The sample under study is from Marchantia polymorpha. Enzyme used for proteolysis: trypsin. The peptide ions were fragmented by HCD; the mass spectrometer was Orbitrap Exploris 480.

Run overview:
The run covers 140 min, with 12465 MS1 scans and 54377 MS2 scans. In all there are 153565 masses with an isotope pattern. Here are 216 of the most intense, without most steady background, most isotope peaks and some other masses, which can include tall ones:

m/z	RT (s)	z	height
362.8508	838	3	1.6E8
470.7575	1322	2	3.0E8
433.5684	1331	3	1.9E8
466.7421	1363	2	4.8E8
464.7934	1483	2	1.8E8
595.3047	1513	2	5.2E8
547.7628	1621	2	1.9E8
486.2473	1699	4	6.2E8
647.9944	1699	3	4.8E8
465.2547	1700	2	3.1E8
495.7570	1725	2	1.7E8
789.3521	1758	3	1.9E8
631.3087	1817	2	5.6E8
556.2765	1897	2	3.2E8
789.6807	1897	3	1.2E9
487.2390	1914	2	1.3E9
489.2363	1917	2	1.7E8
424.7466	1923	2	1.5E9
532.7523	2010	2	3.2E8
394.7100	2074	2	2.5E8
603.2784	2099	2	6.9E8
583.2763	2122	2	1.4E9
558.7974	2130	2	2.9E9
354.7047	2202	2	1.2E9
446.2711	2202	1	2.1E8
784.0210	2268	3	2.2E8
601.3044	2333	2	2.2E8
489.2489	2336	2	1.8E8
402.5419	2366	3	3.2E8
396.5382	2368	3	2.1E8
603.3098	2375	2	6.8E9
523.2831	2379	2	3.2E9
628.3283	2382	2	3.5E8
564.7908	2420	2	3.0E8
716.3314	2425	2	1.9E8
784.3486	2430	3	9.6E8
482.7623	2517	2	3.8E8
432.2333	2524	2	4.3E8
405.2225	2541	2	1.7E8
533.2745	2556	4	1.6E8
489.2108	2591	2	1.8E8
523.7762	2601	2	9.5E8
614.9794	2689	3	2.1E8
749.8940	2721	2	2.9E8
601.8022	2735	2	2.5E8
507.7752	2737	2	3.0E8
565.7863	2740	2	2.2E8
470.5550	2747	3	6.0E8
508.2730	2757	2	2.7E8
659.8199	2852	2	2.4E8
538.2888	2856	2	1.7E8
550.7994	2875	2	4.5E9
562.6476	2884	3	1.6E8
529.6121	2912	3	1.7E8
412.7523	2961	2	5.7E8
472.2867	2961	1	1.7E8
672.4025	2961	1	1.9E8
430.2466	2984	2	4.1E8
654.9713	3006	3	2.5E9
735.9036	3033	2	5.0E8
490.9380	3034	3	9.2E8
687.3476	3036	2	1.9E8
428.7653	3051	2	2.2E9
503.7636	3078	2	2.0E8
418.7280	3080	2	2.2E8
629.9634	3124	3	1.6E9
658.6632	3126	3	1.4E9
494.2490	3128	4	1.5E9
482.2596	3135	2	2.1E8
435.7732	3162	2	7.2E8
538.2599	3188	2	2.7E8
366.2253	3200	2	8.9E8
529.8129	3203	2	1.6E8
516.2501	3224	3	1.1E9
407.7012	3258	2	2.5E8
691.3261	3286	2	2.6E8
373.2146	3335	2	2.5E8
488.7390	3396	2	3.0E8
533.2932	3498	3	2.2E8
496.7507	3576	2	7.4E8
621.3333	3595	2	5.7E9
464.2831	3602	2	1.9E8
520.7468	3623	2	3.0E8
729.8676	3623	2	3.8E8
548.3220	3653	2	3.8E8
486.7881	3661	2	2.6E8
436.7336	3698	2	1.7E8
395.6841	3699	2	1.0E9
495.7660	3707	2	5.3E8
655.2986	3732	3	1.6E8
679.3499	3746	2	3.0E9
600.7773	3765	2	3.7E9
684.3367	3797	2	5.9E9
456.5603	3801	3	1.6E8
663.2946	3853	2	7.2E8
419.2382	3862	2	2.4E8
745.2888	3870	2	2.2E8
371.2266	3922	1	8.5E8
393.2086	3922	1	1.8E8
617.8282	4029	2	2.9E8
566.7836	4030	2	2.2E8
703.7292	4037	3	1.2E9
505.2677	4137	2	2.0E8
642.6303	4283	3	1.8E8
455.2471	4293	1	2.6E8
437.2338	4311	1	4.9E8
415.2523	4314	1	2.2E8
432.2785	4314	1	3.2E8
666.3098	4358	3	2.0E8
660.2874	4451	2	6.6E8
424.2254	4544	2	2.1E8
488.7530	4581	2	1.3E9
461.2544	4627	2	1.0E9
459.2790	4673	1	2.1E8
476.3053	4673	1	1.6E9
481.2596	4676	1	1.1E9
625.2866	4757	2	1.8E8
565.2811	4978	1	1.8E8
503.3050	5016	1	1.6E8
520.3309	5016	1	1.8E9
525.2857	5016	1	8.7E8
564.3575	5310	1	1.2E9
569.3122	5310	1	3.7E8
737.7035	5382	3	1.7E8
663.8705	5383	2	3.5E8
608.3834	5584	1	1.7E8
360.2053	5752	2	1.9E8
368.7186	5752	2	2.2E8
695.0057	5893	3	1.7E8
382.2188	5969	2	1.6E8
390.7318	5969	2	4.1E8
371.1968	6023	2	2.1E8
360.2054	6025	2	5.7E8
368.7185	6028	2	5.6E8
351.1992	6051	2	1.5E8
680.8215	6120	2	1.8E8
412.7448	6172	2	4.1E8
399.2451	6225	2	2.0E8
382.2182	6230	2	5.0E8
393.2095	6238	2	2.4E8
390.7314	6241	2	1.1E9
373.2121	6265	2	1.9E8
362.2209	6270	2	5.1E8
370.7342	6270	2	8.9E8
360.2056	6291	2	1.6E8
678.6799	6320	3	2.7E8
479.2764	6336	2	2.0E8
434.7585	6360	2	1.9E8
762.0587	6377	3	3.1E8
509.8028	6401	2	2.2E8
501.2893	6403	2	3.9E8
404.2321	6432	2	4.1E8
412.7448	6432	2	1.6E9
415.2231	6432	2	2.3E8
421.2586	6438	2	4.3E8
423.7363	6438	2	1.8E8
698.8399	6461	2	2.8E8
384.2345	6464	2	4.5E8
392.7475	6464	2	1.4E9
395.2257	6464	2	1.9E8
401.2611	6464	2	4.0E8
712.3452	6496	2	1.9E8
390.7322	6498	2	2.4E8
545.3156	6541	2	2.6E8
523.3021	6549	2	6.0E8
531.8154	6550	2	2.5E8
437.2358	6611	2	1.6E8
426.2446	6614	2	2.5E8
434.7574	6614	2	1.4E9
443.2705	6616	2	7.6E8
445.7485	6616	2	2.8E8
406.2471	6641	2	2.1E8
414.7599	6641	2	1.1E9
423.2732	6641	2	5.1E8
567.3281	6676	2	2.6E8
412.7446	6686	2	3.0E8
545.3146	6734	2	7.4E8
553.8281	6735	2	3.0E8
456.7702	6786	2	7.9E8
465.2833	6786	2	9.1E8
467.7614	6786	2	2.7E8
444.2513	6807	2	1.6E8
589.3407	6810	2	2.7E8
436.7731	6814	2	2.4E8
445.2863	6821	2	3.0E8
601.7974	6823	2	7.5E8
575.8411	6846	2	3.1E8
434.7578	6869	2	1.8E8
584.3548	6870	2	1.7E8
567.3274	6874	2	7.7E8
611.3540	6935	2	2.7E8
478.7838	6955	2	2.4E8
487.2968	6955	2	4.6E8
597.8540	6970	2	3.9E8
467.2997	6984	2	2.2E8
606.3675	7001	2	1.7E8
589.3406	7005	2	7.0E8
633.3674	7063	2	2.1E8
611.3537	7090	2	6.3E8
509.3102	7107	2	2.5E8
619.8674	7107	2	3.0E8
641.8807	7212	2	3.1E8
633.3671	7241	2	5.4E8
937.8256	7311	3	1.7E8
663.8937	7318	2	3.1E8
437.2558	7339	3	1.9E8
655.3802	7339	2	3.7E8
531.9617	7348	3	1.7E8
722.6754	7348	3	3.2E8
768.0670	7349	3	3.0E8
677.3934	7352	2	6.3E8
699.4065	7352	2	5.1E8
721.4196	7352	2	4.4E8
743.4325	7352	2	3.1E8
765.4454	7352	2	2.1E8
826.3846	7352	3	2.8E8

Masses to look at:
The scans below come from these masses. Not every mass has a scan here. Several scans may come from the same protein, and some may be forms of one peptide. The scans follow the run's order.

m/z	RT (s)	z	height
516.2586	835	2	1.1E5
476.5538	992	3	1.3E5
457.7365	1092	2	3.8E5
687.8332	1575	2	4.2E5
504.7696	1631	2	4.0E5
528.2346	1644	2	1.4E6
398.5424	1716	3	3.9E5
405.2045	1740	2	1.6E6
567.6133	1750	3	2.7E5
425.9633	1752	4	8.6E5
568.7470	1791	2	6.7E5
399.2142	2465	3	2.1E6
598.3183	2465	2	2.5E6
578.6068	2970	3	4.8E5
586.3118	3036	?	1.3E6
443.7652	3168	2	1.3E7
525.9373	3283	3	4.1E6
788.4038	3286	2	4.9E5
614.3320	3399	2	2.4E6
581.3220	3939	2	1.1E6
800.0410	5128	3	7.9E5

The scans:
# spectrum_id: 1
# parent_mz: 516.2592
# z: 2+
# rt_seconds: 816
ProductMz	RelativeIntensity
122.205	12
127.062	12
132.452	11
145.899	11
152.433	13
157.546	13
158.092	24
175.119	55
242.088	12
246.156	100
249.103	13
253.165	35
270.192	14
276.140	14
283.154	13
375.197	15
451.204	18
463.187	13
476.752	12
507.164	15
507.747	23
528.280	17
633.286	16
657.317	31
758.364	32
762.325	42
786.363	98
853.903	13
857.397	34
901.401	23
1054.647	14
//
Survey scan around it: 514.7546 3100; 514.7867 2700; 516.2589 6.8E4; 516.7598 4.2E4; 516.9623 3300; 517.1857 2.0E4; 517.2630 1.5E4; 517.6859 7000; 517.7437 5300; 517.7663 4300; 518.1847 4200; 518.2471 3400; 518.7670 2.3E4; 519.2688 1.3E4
Peak annotations: y(1)-17 = 158.092, y(1) = 175.119, y(2) = 246.156, b(2)-17 = 253.165, b(2) = 270.192, y(3) = 375.197, y(7)-17^2 = 451.204, p-17^2 = 507.747, b(4) = 528.280, y(5) = 633.286, b(5) = 657.317, a(6) = 758.364, y(6) = 762.325, b(6) = 786.363, b(7) = 857.397, y(7)-17 = 901.401
Proposed sequence: IREEEEAR
Confidence in the match: 99%
Competing matches: n/a
Source protein: Eukaryotic translation initiation factor 3 subunit A (Mp_4g02610, A0AAF6B5K3)

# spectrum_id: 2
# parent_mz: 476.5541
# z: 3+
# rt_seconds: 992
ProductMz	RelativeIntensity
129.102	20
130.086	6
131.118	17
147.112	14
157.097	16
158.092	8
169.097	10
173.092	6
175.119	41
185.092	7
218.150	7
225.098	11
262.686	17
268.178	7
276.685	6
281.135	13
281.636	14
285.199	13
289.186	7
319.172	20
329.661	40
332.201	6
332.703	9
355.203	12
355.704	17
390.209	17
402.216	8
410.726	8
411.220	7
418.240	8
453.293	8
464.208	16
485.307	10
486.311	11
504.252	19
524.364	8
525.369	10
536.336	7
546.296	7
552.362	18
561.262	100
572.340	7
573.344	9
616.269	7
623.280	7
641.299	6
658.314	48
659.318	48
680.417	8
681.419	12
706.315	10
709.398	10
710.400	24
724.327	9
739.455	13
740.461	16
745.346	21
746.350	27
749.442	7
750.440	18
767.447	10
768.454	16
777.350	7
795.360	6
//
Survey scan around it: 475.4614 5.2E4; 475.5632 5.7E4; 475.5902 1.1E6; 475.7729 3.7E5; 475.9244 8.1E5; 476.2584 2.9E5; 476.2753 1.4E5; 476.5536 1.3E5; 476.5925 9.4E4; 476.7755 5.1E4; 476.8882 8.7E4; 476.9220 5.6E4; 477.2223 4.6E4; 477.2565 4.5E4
Peak annotations: y(1)-17 = 158.092, a(2) = 173.092, y(1) = 175.119, y(3) = 319.172, y(4) = 390.209, y(5) = 504.252, y(6)-17 = 616.269, b(6) = 623.280, b(7)-18 = 706.315, b(7) = 724.327, b(8)-18 = 777.350, b(8) = 795.360
Proposed sequence: AEVHGETAENAGSR
Confidence in the match: 99%
Competing matches: n/a
Source protein: Uncharacterized protein (AXG93_2396s1060, A0A176VFQ3)
Apparently also in the isolation window: KRPAVQSPPSSDR (3+), giving b(4) = 453.293, y(4) = 464.208, b(5) = 552.362, y(5) = 561.262, y(6) = 658.314, b(6) = 680.417, y(7) = 745.346, b(7) = 767.447

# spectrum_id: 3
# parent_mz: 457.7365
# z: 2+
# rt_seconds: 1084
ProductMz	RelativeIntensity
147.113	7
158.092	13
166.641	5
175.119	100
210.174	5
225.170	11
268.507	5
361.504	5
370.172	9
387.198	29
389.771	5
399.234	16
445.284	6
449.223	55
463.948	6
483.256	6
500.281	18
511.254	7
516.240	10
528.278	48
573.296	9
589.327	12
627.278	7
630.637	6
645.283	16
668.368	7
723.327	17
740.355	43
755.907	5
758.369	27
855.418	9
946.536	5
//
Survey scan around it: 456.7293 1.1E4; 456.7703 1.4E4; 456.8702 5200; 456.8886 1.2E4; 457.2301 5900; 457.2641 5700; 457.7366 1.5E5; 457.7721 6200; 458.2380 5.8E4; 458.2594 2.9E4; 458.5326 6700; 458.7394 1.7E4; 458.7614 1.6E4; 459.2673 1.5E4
Peak annotations: y(1)-17 = 158.092, y(1) = 175.119, y(3)-17 = 370.172, y(3) = 387.198, b(3) = 399.234, p-17^2 = 449.223, a(4) = 500.281, b(4)-17 = 511.254, y(4) = 516.240, b(4) = 528.278, y(5)-18 = 627.278, y(5) = 645.283, b(6)-17 = 723.327, b(6) = 740.355, y(6) = 758.369
Proposed sequence: RLEEPDR
Confidence in the match: 99%
Competing matches: n/a
Source protein: Eukaryotic translation initiation factor 3 subunit A (Mp_4g02610, A0AAF6B5K3)

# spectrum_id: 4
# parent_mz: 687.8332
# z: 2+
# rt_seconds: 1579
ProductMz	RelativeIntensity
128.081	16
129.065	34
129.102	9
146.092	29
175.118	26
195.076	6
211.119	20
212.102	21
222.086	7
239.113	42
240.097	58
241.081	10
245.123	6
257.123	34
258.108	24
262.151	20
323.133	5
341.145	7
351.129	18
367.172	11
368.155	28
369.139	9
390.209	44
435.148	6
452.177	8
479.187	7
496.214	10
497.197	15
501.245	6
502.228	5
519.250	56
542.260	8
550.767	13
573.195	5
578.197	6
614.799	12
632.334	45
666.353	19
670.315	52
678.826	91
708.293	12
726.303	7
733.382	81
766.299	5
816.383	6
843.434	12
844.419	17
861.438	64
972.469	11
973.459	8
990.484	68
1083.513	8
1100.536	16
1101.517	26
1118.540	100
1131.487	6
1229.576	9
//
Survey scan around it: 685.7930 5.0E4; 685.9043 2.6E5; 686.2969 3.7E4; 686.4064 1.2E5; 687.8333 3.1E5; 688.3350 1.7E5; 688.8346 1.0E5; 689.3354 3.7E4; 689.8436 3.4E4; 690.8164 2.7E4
Peak annotations: y(1) = 175.118, b(2)-18 = 239.113, b(2)-17 = 240.097, y(2)-17 = 245.123, b(2) = 257.123, internal-QE = 258.108, y(2) = 262.151, b(3)-18 = 367.172, b(3)-17 = 368.155, y(3) = 390.209, b(4)-18 = 496.214, b(4)-17 = 497.197, y(4)-18 = 501.245, y(4)-17 = 502.228, y(4) = 519.250, y(9)-18^2 = 550.767, y(10)-18^2 = 614.799, y(5) = 632.334, p-18^2 = 678.826, b(6)-17 = 726.303, y(6) = 733.382, y(7)-18 = 843.434, y(7)-17 = 844.419, y(7) = 861.438, y(8)-18 = 972.469, y(8)-17 = 973.459, y(8) = 990.484, y(9)-18 = 1100.536, y(9)-17 = 1101.517, y(9) = 1118.540, y(10)-17 = 1229.576
Proposed sequence: QQQEQTIEQSR
Confidence in the match: 99%
Competing matches: n/a
Source protein: Eukaryotic translation initiation factor 3 subunit A (Mp_4g02610, A0AAF6B5K3)

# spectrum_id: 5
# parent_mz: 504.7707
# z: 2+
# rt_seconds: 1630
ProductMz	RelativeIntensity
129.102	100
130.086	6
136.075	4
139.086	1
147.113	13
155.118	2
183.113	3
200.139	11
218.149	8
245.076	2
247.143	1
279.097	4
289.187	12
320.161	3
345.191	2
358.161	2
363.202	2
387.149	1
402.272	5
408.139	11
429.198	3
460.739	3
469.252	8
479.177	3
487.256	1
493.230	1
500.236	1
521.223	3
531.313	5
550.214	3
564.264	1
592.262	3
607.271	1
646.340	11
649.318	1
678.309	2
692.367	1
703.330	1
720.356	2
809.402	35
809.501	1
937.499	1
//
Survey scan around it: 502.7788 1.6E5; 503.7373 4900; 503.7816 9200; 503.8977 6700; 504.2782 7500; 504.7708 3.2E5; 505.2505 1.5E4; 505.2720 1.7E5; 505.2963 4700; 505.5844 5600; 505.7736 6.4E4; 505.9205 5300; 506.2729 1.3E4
Peak annotations: y(1)-18 = 129.102, y(1)-17 = 130.086, Imm-Y = 136.075, y(1) = 147.113, b(2)-17 = 183.113, b(2) = 200.139, y(2) = 218.149, internal-DE = 245.076, internal-YD = 279.097, y(3) = 289.187, b(3)-18 = 345.191, internal-DEI = 358.161, b(3) = 363.202, y(4) = 402.272, internal-YDE = 408.139, internal-DEIA = 429.198, y(8)-17^2 = 460.739, y(8)^2 = 469.252, internal-YDEI = 521.223, y(5) = 531.313, b(5) = 607.271, y(6) = 646.340, b(6)-17 = 703.330, b(6) = 720.356, y(7) = 809.402, y(8) = 937.499
Proposed sequence: AKYDEIAAK
Confidence in the match: 99%
Competing matches: n/a
Source protein: Eukaryotic translation initiation factor 3 subunit A (Mp_4g02610, A0AAF6B5K3)

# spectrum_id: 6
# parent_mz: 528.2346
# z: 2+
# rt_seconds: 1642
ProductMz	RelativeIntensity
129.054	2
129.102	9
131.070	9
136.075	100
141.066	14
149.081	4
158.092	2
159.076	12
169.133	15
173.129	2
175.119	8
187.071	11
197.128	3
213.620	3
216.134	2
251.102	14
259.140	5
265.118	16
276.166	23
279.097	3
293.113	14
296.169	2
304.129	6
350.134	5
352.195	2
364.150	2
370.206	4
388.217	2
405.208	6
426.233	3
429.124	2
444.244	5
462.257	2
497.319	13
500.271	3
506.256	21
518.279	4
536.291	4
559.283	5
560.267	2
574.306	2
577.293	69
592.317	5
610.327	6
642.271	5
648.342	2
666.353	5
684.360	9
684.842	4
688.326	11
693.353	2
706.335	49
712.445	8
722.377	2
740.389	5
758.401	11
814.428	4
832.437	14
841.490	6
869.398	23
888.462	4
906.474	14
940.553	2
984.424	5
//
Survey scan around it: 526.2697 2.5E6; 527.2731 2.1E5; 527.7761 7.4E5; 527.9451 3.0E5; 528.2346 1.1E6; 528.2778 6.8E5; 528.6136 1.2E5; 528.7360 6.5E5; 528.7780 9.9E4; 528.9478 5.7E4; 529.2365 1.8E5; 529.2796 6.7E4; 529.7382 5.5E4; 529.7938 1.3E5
Peak annotations: Imm-Y = 136.075, y(1)-17 = 158.092, a(2) = 159.076, y(1) = 175.119, b(2) = 187.071, internal-DY-28 = 251.102, y(2)-17 = 259.140, internal-YE-28 = 265.118, y(2) = 276.166, internal-DY = 279.097, internal-YE = 293.113, b(3) = 350.134, internal-YEA = 364.150, y(3) = 405.208, y(4) = 506.256, y(5)-18 = 559.283, y(5)-17 = 560.267, y(5) = 577.293, y(6)-18 = 688.326, y(6) = 706.335, y(7) = 869.398, y(8) = 984.424
Proposed sequence: ADYEATETR
Confidence in the match: 99%
Competing matches: n/a
Source protein: NPH3 domain-containing protein (AXG93_731s1280, A0A176VRF7)

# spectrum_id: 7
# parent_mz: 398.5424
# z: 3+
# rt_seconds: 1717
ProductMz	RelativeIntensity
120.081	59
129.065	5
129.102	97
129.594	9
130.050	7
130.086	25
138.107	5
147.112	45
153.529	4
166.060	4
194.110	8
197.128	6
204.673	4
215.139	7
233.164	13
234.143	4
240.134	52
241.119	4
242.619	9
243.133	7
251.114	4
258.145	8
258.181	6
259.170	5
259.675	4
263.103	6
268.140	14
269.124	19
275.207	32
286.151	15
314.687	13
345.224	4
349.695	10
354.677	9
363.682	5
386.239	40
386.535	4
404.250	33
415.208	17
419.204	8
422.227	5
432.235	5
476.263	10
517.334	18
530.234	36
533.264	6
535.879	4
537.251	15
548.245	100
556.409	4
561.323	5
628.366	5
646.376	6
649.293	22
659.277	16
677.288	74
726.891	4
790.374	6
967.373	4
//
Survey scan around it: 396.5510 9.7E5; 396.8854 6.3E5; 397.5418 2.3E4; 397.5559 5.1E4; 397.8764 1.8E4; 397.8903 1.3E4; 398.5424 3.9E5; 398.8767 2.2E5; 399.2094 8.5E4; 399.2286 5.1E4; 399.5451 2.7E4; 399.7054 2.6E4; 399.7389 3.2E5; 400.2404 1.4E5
Peak annotations: Imm-F = 120.081, y(1)-18 = 129.102, y(2)-17^2 = 129.594, y(1)-17 = 130.086, y(2)^2 = 138.107, y(1) = 147.112, internal-EI-28 = 215.139, internal-EK-18 = 240.134, internal-EI = 243.133, internal-EK = 258.145, y(2)-17 = 258.181, y(4)^2 = 259.170, internal-FD = 263.103, b(2)-18 = 268.140, b(2)-17 = 269.124, y(2) = 275.207, b(2) = 286.151, y(5)-18^2 = 314.687, y(3)-18 = 386.239, y(3) = 404.250, b(3)-18 = 415.208, internal-RFD = 419.204, y(4) = 517.334, b(4)-18 = 530.234, b(4) = 548.245, y(5)-18 = 628.366, y(5) = 646.376, a(5) = 649.293, b(5)-18 = 659.277, b(5) = 677.288, b(6) = 790.374
Proposed sequence: ERFDEIEKK
Confidence in the match: 99%
Competing matches: n/a
Source protein: Tr-type G domain-containing protein (Mp_1g00820, A0AAF6AK27)

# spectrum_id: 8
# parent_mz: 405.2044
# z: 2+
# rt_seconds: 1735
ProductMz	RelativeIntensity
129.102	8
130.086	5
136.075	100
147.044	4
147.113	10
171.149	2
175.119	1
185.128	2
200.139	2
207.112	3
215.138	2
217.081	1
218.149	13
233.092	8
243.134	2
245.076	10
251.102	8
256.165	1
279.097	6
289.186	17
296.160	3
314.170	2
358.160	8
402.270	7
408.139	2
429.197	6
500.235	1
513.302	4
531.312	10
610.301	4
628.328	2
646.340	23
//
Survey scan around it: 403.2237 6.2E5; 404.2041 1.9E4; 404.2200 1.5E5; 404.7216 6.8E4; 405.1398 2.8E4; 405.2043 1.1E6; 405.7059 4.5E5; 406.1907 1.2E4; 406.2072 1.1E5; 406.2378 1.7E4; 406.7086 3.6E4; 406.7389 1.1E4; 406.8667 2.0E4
Against scan 5, this peptide measures about 199.13 Da lighter. Recurring here: scan 5's y(1), y(2), y(3), y(4), y(5) and y(6). Moved by the same mass: scan 5's b(5) to 408.139 (b(3) here).
Peak annotations: y(1)-18 = 129.102, y(1)-17 = 130.086, Imm-Y = 136.075, y(1) = 147.113, internal-IA = 185.128, y(2)-18 = 200.139, internal-EI-28 = 215.138, internal-DE-28 = 217.081, y(2) = 218.149, internal-EI = 243.134, internal-DE = 245.076, a(2) = 251.102, internal-IAA = 256.165, b(2) = 279.097, y(3) = 289.186, internal-EIA-18 = 296.160, internal-EIA = 314.170, internal-DEI = 358.160, y(4) = 402.270, b(3) = 408.139, internal-DEIA = 429.197, y(5)-18 = 513.302, y(5) = 531.312, y(6)-18 = 628.328, y(6) = 646.340
Proposed sequence: YDEIAAK
Confidence in the match: 99%
Competing matches: n/a
Source protein: Eukaryotic translation initiation factor 3 subunit A (Mp_4g02610, A0AAF6B5K3)

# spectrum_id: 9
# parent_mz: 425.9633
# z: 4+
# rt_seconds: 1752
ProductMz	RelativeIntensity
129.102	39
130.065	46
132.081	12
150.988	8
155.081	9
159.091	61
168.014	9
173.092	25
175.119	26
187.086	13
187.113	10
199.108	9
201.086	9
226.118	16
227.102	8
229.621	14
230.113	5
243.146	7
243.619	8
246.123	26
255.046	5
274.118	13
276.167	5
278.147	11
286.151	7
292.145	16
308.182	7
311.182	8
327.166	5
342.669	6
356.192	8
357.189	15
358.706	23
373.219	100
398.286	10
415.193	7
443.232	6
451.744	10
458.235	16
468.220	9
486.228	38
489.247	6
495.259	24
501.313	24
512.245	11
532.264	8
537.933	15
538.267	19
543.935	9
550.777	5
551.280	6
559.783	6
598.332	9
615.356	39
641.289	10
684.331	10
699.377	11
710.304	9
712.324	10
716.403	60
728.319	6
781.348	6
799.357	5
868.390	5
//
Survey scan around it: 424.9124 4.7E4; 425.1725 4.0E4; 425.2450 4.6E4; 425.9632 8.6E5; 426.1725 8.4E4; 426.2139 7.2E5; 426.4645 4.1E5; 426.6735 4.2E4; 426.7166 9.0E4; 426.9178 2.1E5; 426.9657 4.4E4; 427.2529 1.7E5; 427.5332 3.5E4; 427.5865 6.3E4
Peak annotations: Imm-W = 159.091, a(2) = 173.092, y(1) = 175.119, y(3)^2 = 187.113, internal-PT = 199.108, b(2) = 201.086, internal-EP = 227.102, internal-NK = 243.146, b(4)^2 = 243.619, internal-SW-28 = 246.123, internal-SW = 274.118, y(2) = 276.167, internal-ER = 286.151, b(5)^2 = 292.145, y(5)^2 = 308.182, y(3)-17 = 356.192, b(3) = 357.189, y(6)^2 = 358.706, y(3) = 373.219, internal-ERE = 415.193, y(7)-17^2 = 443.232, y(7)^2 = 451.744, a(4) = 458.235, b(4)-18 = 468.220, b(4) = 486.228, y(8)^2 = 495.259, y(4) = 501.313, internal-EREP = 512.245, y(13)^3 = 543.935, y(9)-18^2 = 550.777, y(9)-18^2 13C = 551.280, y(9)^2 = 559.783, y(5)-17 = 598.332, y(5) = 615.356, a(6) = 684.331, y(6)-17 = 699.377, b(6) = 712.324, y(6) = 716.403, b(7)-18 = 781.348, b(7) = 799.357
Proposed sequence: AEREPESWTNKPTR
Confidence in the match: 99%
Competing matches: n/a
Source protein: Eukaryotic translation initiation factor 3 subunit A (Mp_4g02610, A0AAF6B5K3)

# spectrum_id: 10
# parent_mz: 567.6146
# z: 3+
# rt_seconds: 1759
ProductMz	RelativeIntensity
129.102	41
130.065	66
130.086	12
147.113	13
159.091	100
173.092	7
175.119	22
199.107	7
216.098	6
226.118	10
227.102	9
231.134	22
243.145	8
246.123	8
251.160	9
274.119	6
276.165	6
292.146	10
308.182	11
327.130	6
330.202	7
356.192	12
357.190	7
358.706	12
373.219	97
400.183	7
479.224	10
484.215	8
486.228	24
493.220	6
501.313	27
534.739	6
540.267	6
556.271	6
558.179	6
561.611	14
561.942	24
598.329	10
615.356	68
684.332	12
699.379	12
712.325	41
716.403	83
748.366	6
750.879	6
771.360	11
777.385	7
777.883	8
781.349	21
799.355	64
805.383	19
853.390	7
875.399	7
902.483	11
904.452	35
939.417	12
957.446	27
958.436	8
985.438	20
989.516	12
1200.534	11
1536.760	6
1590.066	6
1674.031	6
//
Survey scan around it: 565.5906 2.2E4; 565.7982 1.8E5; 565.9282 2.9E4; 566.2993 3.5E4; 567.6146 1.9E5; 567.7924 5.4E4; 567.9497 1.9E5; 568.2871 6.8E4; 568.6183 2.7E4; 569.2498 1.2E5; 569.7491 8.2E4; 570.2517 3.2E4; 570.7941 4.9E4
The same neutral mass as scan 9, at another charge and at about the same time. Recurring here: that scan's y(1), y(2), y(3), y(4), y(5), y(5)^2, y(6) and y(6)^2.
Peak annotations: Imm-W = 159.091, a(2) = 173.092, y(1) = 175.119, internal-PT = 199.107, internal-TN = 216.098, internal-EP = 227.102, internal-NK = 243.145, internal-SW-28 = 246.123, y(4)^2 = 251.160, internal-SW = 274.119, y(2) = 276.165, b(5)^2 = 292.146, y(5)^2 = 308.182, y(3)-17 = 356.192, b(3) = 357.190, y(6)^2 = 358.706, y(3) = 373.219, b(7)^2 = 400.183, b(8)-18^2 = 484.215, b(4) = 486.228, b(8)^2 = 493.220, y(4) = 501.313, b(9)-18^2 = 534.739, p-18^3 = 561.611, p-17^3 = 561.942, y(5)-17 = 598.329, y(5) = 615.356, a(6) = 684.332, y(6)-17 = 699.379, b(6) = 712.325, y(6) = 716.403, y(12)^2 = 750.879, a(7) = 771.360, b(7)-18 = 781.349, b(7) = 799.355, y(7) = 902.483, a(8) = 957.446, b(8) = 985.438, y(8) = 989.516, b(10) = 1200.534
Proposed sequence: AEREPESWTNKPTR
Confidence in the match: 99%
Competing matches: n/a
Source protein: Eukaryotic translation initiation factor 3 subunit A (Mp_4g02610, A0AAF6B5K3)

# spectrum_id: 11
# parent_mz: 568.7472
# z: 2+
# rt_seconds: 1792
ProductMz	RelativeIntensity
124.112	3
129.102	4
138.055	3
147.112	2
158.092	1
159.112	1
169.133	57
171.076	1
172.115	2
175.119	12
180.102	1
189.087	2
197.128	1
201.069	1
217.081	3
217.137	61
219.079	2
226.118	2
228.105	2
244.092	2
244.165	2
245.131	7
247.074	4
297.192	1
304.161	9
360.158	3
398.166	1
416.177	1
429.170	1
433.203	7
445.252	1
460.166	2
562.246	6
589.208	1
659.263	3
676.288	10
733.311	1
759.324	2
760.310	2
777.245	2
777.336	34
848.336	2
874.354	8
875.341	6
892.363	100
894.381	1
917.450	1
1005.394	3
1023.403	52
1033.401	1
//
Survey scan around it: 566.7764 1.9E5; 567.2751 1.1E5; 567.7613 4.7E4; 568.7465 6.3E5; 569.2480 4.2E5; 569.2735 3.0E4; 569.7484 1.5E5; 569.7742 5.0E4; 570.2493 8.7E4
Peak annotations: y(1)-17 = 158.092, y(1) = 175.119, internal-DT-28 = 189.087, internal-DT = 217.081, a(2) = 217.137, internal-MD-28 = 219.079, internal-NE = 244.092, b(2) = 245.131, internal-MD = 247.074, y(2) = 304.161, b(3) = 360.158, y(3)-17 = 416.177, y(3) = 433.203, internal-DTNE = 460.166, y(4) = 562.246, y(5)-17 = 659.263, y(5) = 676.288, y(6)-18 = 759.324, y(6)-17 = 760.310, y(6) = 777.336, y(7)-18 = 874.354, y(7)-17 = 875.341, y(7) = 892.363, y(8)-18 = 1005.394, y(8) = 1023.403
Proposed sequence: IMDTNEEER
Confidence in the match: 99%
Competing matches: n/a
Source protein: Tr-type G domain-containing protein (Mp_1g00820, A0AAF6AK27)

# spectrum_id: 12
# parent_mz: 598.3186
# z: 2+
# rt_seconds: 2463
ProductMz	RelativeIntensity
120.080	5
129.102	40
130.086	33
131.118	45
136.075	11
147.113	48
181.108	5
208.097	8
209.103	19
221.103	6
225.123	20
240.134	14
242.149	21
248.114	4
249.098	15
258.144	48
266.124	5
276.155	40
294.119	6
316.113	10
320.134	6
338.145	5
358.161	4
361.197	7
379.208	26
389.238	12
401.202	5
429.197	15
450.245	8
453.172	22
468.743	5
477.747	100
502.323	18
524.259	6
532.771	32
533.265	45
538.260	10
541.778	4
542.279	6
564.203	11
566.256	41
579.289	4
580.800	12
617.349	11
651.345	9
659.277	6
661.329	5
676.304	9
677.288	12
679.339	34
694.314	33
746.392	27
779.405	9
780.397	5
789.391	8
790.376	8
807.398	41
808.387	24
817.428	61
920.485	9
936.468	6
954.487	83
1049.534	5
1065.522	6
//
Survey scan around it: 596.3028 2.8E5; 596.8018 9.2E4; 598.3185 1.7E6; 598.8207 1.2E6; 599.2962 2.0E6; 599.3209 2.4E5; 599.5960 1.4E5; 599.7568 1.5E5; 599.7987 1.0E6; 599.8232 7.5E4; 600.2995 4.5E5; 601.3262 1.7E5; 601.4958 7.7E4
Peak annotations: y(1)-18 = 129.102, y(1)-17 = 130.086, y(1) = 147.113, internal-HA-28 = 181.108, internal-HA = 209.103, b(2)-17 = 225.123, b(2) = 242.149, y(2)-18 = 258.144, internal-QH = 266.124, y(2) = 276.155, internal-AED = 316.113, internal-HAE-18 = 320.134, internal-HAE = 338.145, internal-EDL = 358.161, b(3)-18 = 361.197, b(3) = 379.208, y(3) = 389.238, internal-AEDL = 429.197, b(4) = 450.245, internal-HAED = 453.172, y(8)-18^2 = 468.743, y(8)^2 = 477.747, y(4) = 502.323, y(9)-18^2 = 532.771, y(9)-17^2 = 533.265, y(9)^2 = 541.778, b(5) = 579.289, y(5) = 617.349, b(6)-18 = 676.304, b(6)-17 = 677.288, b(6) = 694.314, y(6) = 746.392, a(7) = 779.405, b(7)-18 = 789.391, b(7)-17 = 790.376, b(7) = 807.398, y(7) = 817.428, b(8) = 920.485, y(8)-18 = 936.468, y(8) = 954.487, b(9) = 1049.534, y(9)-17 = 1065.522
Proposed sequence: IQHAEDLIEK
Confidence in the match: 99%
Competing matches: n/a
Source protein: Eukaryotic translation initiation factor 3 subunit A (Mp_4g02610, A0AAF6B5K3)

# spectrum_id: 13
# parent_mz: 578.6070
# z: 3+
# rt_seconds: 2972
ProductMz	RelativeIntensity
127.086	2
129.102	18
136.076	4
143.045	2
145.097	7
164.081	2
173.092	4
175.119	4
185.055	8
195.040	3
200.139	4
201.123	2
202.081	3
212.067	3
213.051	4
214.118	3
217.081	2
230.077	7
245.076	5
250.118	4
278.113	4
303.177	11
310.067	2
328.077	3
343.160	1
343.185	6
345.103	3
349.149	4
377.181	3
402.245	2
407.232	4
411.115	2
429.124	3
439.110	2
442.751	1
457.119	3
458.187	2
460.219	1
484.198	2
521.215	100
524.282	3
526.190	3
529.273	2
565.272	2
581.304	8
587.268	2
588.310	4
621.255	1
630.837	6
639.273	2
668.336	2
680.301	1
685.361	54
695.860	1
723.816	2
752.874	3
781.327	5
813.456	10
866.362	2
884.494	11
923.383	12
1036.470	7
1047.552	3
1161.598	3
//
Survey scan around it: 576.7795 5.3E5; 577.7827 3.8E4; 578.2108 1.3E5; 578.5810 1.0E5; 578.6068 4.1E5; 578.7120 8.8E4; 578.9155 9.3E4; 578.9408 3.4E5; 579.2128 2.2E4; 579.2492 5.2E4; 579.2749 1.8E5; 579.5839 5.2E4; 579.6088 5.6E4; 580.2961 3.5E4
Peak annotations: Imm-Y = 136.076, y(1) = 175.119, a(2) = 202.081, b(2)-18 = 212.067, b(2)-17 = 213.051, b(2) = 230.077, b(3)-17 = 328.077, internal-EVN = 343.160, y(6)^2 = 343.185, b(3) = 345.103, internal-NYA = 349.149, internal-VNY = 377.181, y(3) = 402.245, y(7)^2 = 407.232, y(8)^2 = 442.751, b(4)-17 = 457.119, internal-NDEV = 458.187, y(9)^2 = 524.282, y(10)^2 = 581.304, y(5) = 588.310, y(11)^2 = 630.837, y(6)-17 = 668.336, y(6) = 685.361, b(13)^2 = 723.816, y(13)^2 = 752.874, y(7) = 813.456, y(8) = 884.494, y(9) = 1047.552, y(10) = 1161.598
Proposed sequence: DNDEVNYAKPGENLR
Confidence in the match: 99%
Competing matches: n/a
Source protein: Tr-type G domain-containing protein (Mp_1g00820, A0AAF6AK27)

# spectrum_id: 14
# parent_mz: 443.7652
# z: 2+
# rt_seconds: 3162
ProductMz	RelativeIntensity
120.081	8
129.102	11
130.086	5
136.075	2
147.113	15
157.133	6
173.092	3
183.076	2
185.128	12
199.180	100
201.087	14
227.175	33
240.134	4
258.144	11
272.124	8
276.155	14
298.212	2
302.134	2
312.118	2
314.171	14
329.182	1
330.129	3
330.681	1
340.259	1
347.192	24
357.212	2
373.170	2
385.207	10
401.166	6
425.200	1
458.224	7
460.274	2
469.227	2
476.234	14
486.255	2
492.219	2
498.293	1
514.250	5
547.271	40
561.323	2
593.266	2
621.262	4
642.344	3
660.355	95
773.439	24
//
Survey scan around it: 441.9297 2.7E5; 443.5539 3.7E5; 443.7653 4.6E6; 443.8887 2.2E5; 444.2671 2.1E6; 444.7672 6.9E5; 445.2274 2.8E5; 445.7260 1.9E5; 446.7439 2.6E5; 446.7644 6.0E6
Peak annotations: y(1)-18 = 129.102, y(1)-17 = 130.086, y(1) = 147.113, internal-LA-28 = 157.133, internal-AE-28 = 173.092, internal-AE-18 = 183.076, internal-LA = 185.128, a(2) = 199.180, internal-AE = 201.087, b(2) = 227.175, y(2)-18 = 258.144, internal-AEA = 272.124, y(2) = 276.155, internal-LLA = 298.212, internal-EAE-18 = 312.118, internal-LAE = 314.171, y(3)-18 = 329.182, internal-EAE = 330.129, y(6)^2 = 330.681, b(3) = 340.259, y(3) = 347.192, internal-LAEA = 385.207, internal-AEAE = 401.166, y(4)-18 = 458.224, y(4) = 476.234, y(5) = 547.271, y(6)-18 = 642.344, y(6) = 660.355, y(7) = 773.439
Proposed sequence: LLLAEAEK
Confidence in the match: 99%
Competing matches: n/a
Source protein: Eukaryotic translation initiation factor 3 subunit A (Mp_4g02610, A0AAF6B5K3)
Apparently also in the isolation window: YRDGEFTEALK (3+), giving y(4) = 460.274, b(4) = 492.219, y(5) = 561.323, b(5) = 621.262

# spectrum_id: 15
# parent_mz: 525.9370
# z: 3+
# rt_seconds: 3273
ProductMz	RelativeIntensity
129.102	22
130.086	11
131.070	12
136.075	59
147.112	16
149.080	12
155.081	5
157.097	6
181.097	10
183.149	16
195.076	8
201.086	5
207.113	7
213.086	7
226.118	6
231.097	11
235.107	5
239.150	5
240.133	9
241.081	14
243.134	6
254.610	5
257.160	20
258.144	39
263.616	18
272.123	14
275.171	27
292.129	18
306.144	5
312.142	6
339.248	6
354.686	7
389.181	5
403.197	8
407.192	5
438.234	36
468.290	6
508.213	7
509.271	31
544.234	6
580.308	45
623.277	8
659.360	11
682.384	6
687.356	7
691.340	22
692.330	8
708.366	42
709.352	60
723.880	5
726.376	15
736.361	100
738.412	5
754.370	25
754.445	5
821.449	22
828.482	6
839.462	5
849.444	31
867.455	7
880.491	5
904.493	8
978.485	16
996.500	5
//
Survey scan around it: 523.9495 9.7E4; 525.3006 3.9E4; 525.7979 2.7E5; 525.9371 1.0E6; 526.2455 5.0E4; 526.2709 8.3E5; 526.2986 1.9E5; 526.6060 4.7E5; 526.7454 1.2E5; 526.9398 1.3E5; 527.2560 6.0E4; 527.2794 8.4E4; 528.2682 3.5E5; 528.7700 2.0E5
Peak annotations: y(1)-18 = 129.102, y(1)-17 = 130.086, Imm-Y = 136.075, y(1) = 147.112, internal-EA = 201.086, internal-AY-28 = 207.113, a(2) = 231.097, internal-AY = 235.107, b(2)-18 = 241.081, internal-IE = 243.134, y(2)-18 = 257.160, y(2)-17 = 258.144, b(4)-18^2 = 263.616, internal-EAA = 272.123, y(2) = 275.171, internal-YQ = 292.129, internal-AAY = 306.144, b(5)-18^2 = 312.142, y(3) = 438.234, y(4) = 509.271, b(4) = 544.234, y(5) = 580.308, b(5)-18 = 623.277, y(11)^2 = 659.360, y(6)-18 = 691.340, y(6)-17 = 692.330, y(6) = 709.352, y(12)^2 = 723.880, a(6) = 726.376, b(6)-18 = 736.361, b(6) = 754.370, a(7) = 839.462, b(7)-18 = 849.444, b(7) = 867.455, b(8)-18 = 978.485, b(8) = 996.500
Proposed sequence: EEERPLIEAAYQK
Confidence in the match: 99%
Competing matches: n/a
Source protein: Eukaryotic translation initiation factor 3 subunit A (Mp_4g02610, A0AAF6B5K3)

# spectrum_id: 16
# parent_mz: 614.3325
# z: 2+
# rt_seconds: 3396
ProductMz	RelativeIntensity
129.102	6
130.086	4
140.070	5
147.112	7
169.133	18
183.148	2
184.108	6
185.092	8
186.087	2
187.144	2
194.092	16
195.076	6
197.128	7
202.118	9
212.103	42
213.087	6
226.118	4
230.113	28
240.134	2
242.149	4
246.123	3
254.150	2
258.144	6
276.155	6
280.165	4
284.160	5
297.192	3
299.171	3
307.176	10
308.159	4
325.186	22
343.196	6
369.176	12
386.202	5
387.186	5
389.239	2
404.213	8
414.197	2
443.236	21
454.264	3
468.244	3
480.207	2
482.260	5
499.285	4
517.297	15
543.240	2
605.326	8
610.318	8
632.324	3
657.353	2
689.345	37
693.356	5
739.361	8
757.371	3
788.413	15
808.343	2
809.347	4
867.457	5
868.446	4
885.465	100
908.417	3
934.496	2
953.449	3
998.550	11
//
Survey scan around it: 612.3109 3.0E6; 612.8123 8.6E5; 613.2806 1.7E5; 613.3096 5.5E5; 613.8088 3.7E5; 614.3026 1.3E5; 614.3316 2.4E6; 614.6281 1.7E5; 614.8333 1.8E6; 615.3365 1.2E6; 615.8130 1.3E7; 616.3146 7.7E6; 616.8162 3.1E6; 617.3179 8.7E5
Peak annotations: y(1)-18 = 129.102, y(1)-17 = 130.086, y(1) = 147.112, internal-PV-28 = 169.133, internal-PV = 197.128, a(2) = 202.118, b(2)-18 = 212.103, b(2)-17 = 213.087, b(2) = 230.113, internal-LQ = 242.149, internal-PVG = 254.150, y(2)-18 = 258.144, y(2) = 276.155, b(3)-18 = 325.186, b(3) = 343.196, internal-PVGD = 369.176, y(3)-18 = 386.202, y(3)-17 = 387.186, y(3) = 404.213, internal-GDLQ = 414.197, y(8)^2 = 443.236, internal-PVGDL = 482.260, y(4)-18 = 499.285, y(4) = 517.297, p-18^2 = 605.326, internal-PVGDLQ = 610.318, y(5) = 632.324, y(6) = 689.345, b(7)-18 = 693.356, y(7) = 788.413, y(8)-18 = 867.457, y(8)-17 = 868.446, y(8) = 885.465, b(9)-18 = 934.496, y(9) = 998.550
Proposed sequence: QTIPVGDLQEK
Confidence in the match: 99%
Competing matches: n/a
Source protein: Eukaryotic translation initiation factor 3 subunit A (Mp_4g02610, A0AAF6B5K3)

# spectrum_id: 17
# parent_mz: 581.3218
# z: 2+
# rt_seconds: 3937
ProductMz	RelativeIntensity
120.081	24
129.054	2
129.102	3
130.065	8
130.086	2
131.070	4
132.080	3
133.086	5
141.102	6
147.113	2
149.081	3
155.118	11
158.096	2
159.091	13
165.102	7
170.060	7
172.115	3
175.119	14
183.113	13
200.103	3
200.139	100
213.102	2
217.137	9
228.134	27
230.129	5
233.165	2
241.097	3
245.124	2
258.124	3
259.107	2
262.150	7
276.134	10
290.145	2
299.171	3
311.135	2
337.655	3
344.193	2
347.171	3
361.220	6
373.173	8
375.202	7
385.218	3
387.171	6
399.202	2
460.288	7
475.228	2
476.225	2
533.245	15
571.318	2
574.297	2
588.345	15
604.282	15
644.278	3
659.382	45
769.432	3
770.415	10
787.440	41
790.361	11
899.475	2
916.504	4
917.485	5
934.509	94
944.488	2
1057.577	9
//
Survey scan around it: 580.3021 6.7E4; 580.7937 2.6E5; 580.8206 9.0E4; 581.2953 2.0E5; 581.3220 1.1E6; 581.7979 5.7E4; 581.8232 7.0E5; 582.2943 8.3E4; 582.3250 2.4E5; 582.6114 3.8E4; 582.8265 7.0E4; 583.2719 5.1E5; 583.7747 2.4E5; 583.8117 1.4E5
Peak annotations: Imm-F = 120.081, y(1) = 175.119, internal-QA = 200.103, a(2) = 200.139, b(2) = 228.134, y(2)-17 = 245.124, y(2) = 262.150, internal-FQ = 276.134, internal-AQV = 299.171, y(3)-17 = 344.193, internal-FQA = 347.171, y(3) = 361.220, b(3) = 375.202, y(7)-18^2 = 385.218, y(4) = 460.288, internal-FQAQ = 475.228, y(5)-17 = 571.318, b(5) = 574.297, y(5) = 588.345, y(6) = 659.382, y(7)-18 = 769.432, y(7)-17 = 770.415, y(7) = 787.440, y(8)-18 = 916.504, y(8)-17 = 917.485, y(8) = 934.509
Proposed sequence: NIFQAQVVSR
Confidence in the match: 99%
Competing matches: n/a
Source protein: Eukaryotic translation initiation factor 3 subunit A (Mp_4g02610, A0AAF6B5K3)

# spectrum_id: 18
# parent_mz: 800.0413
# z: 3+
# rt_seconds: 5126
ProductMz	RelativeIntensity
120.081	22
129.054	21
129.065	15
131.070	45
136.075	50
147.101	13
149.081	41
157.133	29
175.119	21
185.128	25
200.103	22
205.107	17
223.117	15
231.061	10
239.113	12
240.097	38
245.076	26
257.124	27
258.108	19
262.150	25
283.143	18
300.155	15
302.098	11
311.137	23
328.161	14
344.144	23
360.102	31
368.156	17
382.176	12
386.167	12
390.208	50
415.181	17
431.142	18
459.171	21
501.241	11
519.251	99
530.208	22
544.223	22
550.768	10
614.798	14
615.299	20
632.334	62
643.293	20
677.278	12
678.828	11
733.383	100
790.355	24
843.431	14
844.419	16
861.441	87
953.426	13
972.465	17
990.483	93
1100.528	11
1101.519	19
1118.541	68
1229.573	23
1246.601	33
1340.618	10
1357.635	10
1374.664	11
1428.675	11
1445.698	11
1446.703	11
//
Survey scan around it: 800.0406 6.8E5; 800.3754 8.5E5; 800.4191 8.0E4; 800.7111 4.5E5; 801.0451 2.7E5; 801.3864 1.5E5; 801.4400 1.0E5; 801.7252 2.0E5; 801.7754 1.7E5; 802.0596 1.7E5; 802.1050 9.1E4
Compared with scan 4, the neutral mass is about 1023.45 Da heavier. The peaks in common include scan 4's y(2), y(3), y(4), y(5), y(6), y(7), y(8) and y(9).
Peak annotations: Imm-F = 120.081, Imm-Y = 136.075, a(2) = 157.133, y(1) = 175.119, b(2) = 185.128, internal-AQ = 200.103, internal-DD = 231.061, internal-QE-18 = 240.097, internal-DE = 245.076, internal-QQ = 257.124, internal-QE = 258.108, y(2) = 262.150, internal-FY-28 = 283.143, b(3) = 300.155, internal-ADD = 302.098, internal-FY = 311.137, internal-AQQ = 328.161, internal-DEV = 344.144, internal-DDE = 360.102, internal-QQE-18 = 368.156, internal-FYA = 382.176, internal-QQE = 386.167, y(3) = 390.208, b(4) = 415.181, internal-ADDE = 431.142, internal-DDEV = 459.171, y(4)-18 = 501.241, y(4) = 519.251, b(5) = 544.223, y(9)-18^2 = 550.768, y(10)-18^2 = 614.798, a(6) = 615.299, y(5) = 632.334, b(6) = 643.293, y(11)-18^2 = 678.828, y(6) = 733.383, b(7) = 790.355, y(7)-18 = 843.431, y(7)-17 = 844.419, y(7) = 861.441, b(8) = 953.426, y(8)-18 = 972.465, y(8) = 990.483, y(9)-18 = 1100.528, y(9)-17 = 1101.519, y(9) = 1118.541, y(10)-17 = 1229.573, y(10) = 1246.601, y(11)-17 = 1357.635, y(11) = 1374.664, y(12)-17 = 1428.675, y(12) = 1445.698, y(12) 13C = 1446.703
Proposed sequence: LADDEVFYAQQQEQTIEQSR
Confidence in the match: 99%
Competing matches: n/a
Source protein: Eukaryotic translation initiation factor 3 subunit A (Mp_4g02610, A0AAF6B5K3)

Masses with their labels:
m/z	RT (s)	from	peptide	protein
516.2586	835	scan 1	IREEEEAR	Eukaryotic translation initiation factor 3 subunit A (A0AAF6B5K3)
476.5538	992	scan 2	AEVHGETAENAGSR	Uncharacterized protein (A0A176VFQ3)
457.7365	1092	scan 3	RLEEPDR	Eukaryotic translation initiation factor 3 subunit A (A0AAF6B5K3)
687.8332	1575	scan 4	QQQEQTIEQSR	Eukaryotic translation initiation factor 3 subunit A (A0AAF6B5K3)
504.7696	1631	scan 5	AKYDEIAAK	Eukaryotic translation initiation factor 3 subunit A (A0AAF6B5K3)
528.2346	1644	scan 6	ADYEATETR	NPH3 domain-containing protein (A0A176VRF7)
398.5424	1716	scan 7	ERFDEIEKK	Tr-type G domain-containing protein (A0AAF6AK27)
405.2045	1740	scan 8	YDEIAAK	Eukaryotic translation initiation factor 3 subunit A (A0AAF6B5K3)
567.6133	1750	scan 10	AEREPESWTNKPTR	Eukaryotic translation initiation factor 3 subunit A (A0AAF6B5K3)
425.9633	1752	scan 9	AEREPESWTNKPTR	Eukaryotic translation initiation factor 3 subunit A (A0AAF6B5K3)
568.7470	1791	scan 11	IMDTNEEER	Tr-type G domain-containing protein (A0AAF6AK27)
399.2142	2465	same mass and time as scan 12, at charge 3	IQHAEDLIEK	Eukaryotic translation initiation factor 3 subunit A (A0AAF6B5K3)
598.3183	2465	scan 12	IQHAEDLIEK	Eukaryotic translation initiation factor 3 subunit A (A0AAF6B5K3)
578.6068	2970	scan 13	DNDEVNYAKPGENLR	Tr-type G domain-containing protein (A0AAF6AK27)
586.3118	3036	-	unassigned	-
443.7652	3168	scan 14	LLLAEAEK	Eukaryotic translation initiation factor 3 subunit A (A0AAF6B5K3)
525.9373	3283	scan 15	EEERPLIEAAYQK	Eukaryotic translation initiation factor 3 subunit A (A0AAF6B5K3)
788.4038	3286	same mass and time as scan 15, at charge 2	EEERPLIEAAYQK	Eukaryotic translation initiation factor 3 subunit A (A0AAF6B5K3)
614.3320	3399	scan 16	QTIPVGDLQEK	Eukaryotic translation initiation factor 3 subunit A (A0AAF6B5K3)
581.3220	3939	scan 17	NIFQAQVVSR	Eukaryotic translation initiation factor 3 subunit A (A0AAF6B5K3)
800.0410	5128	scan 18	LADDEVFYAQQQEQTIEQSR	Eukaryotic translation initiation factor 3 subunit A (A0AAF6B5K3)

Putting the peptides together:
- Scans 1, 3, 4, 5, 8, 9, 10, 12, 14, 15, 16, 17 and 18: 12 peptides of Eukaryotic translation initiation factor 3 subunit A (Mp_4g02610, A0AAF6B5K3). These scans cover residues 546-556, 634-641, 700-712, 714-743, 754-763, 810-817, 834-842 and 883-903 of its 1094 residues.
- Scans 7, 11 and 13: 3 peptides of Tr-type G domain-containing protein (Mp_1g00820, A0AAF6AK27). These scans cover residues 245-253, 351-359 and 470-484 of its 624 residues.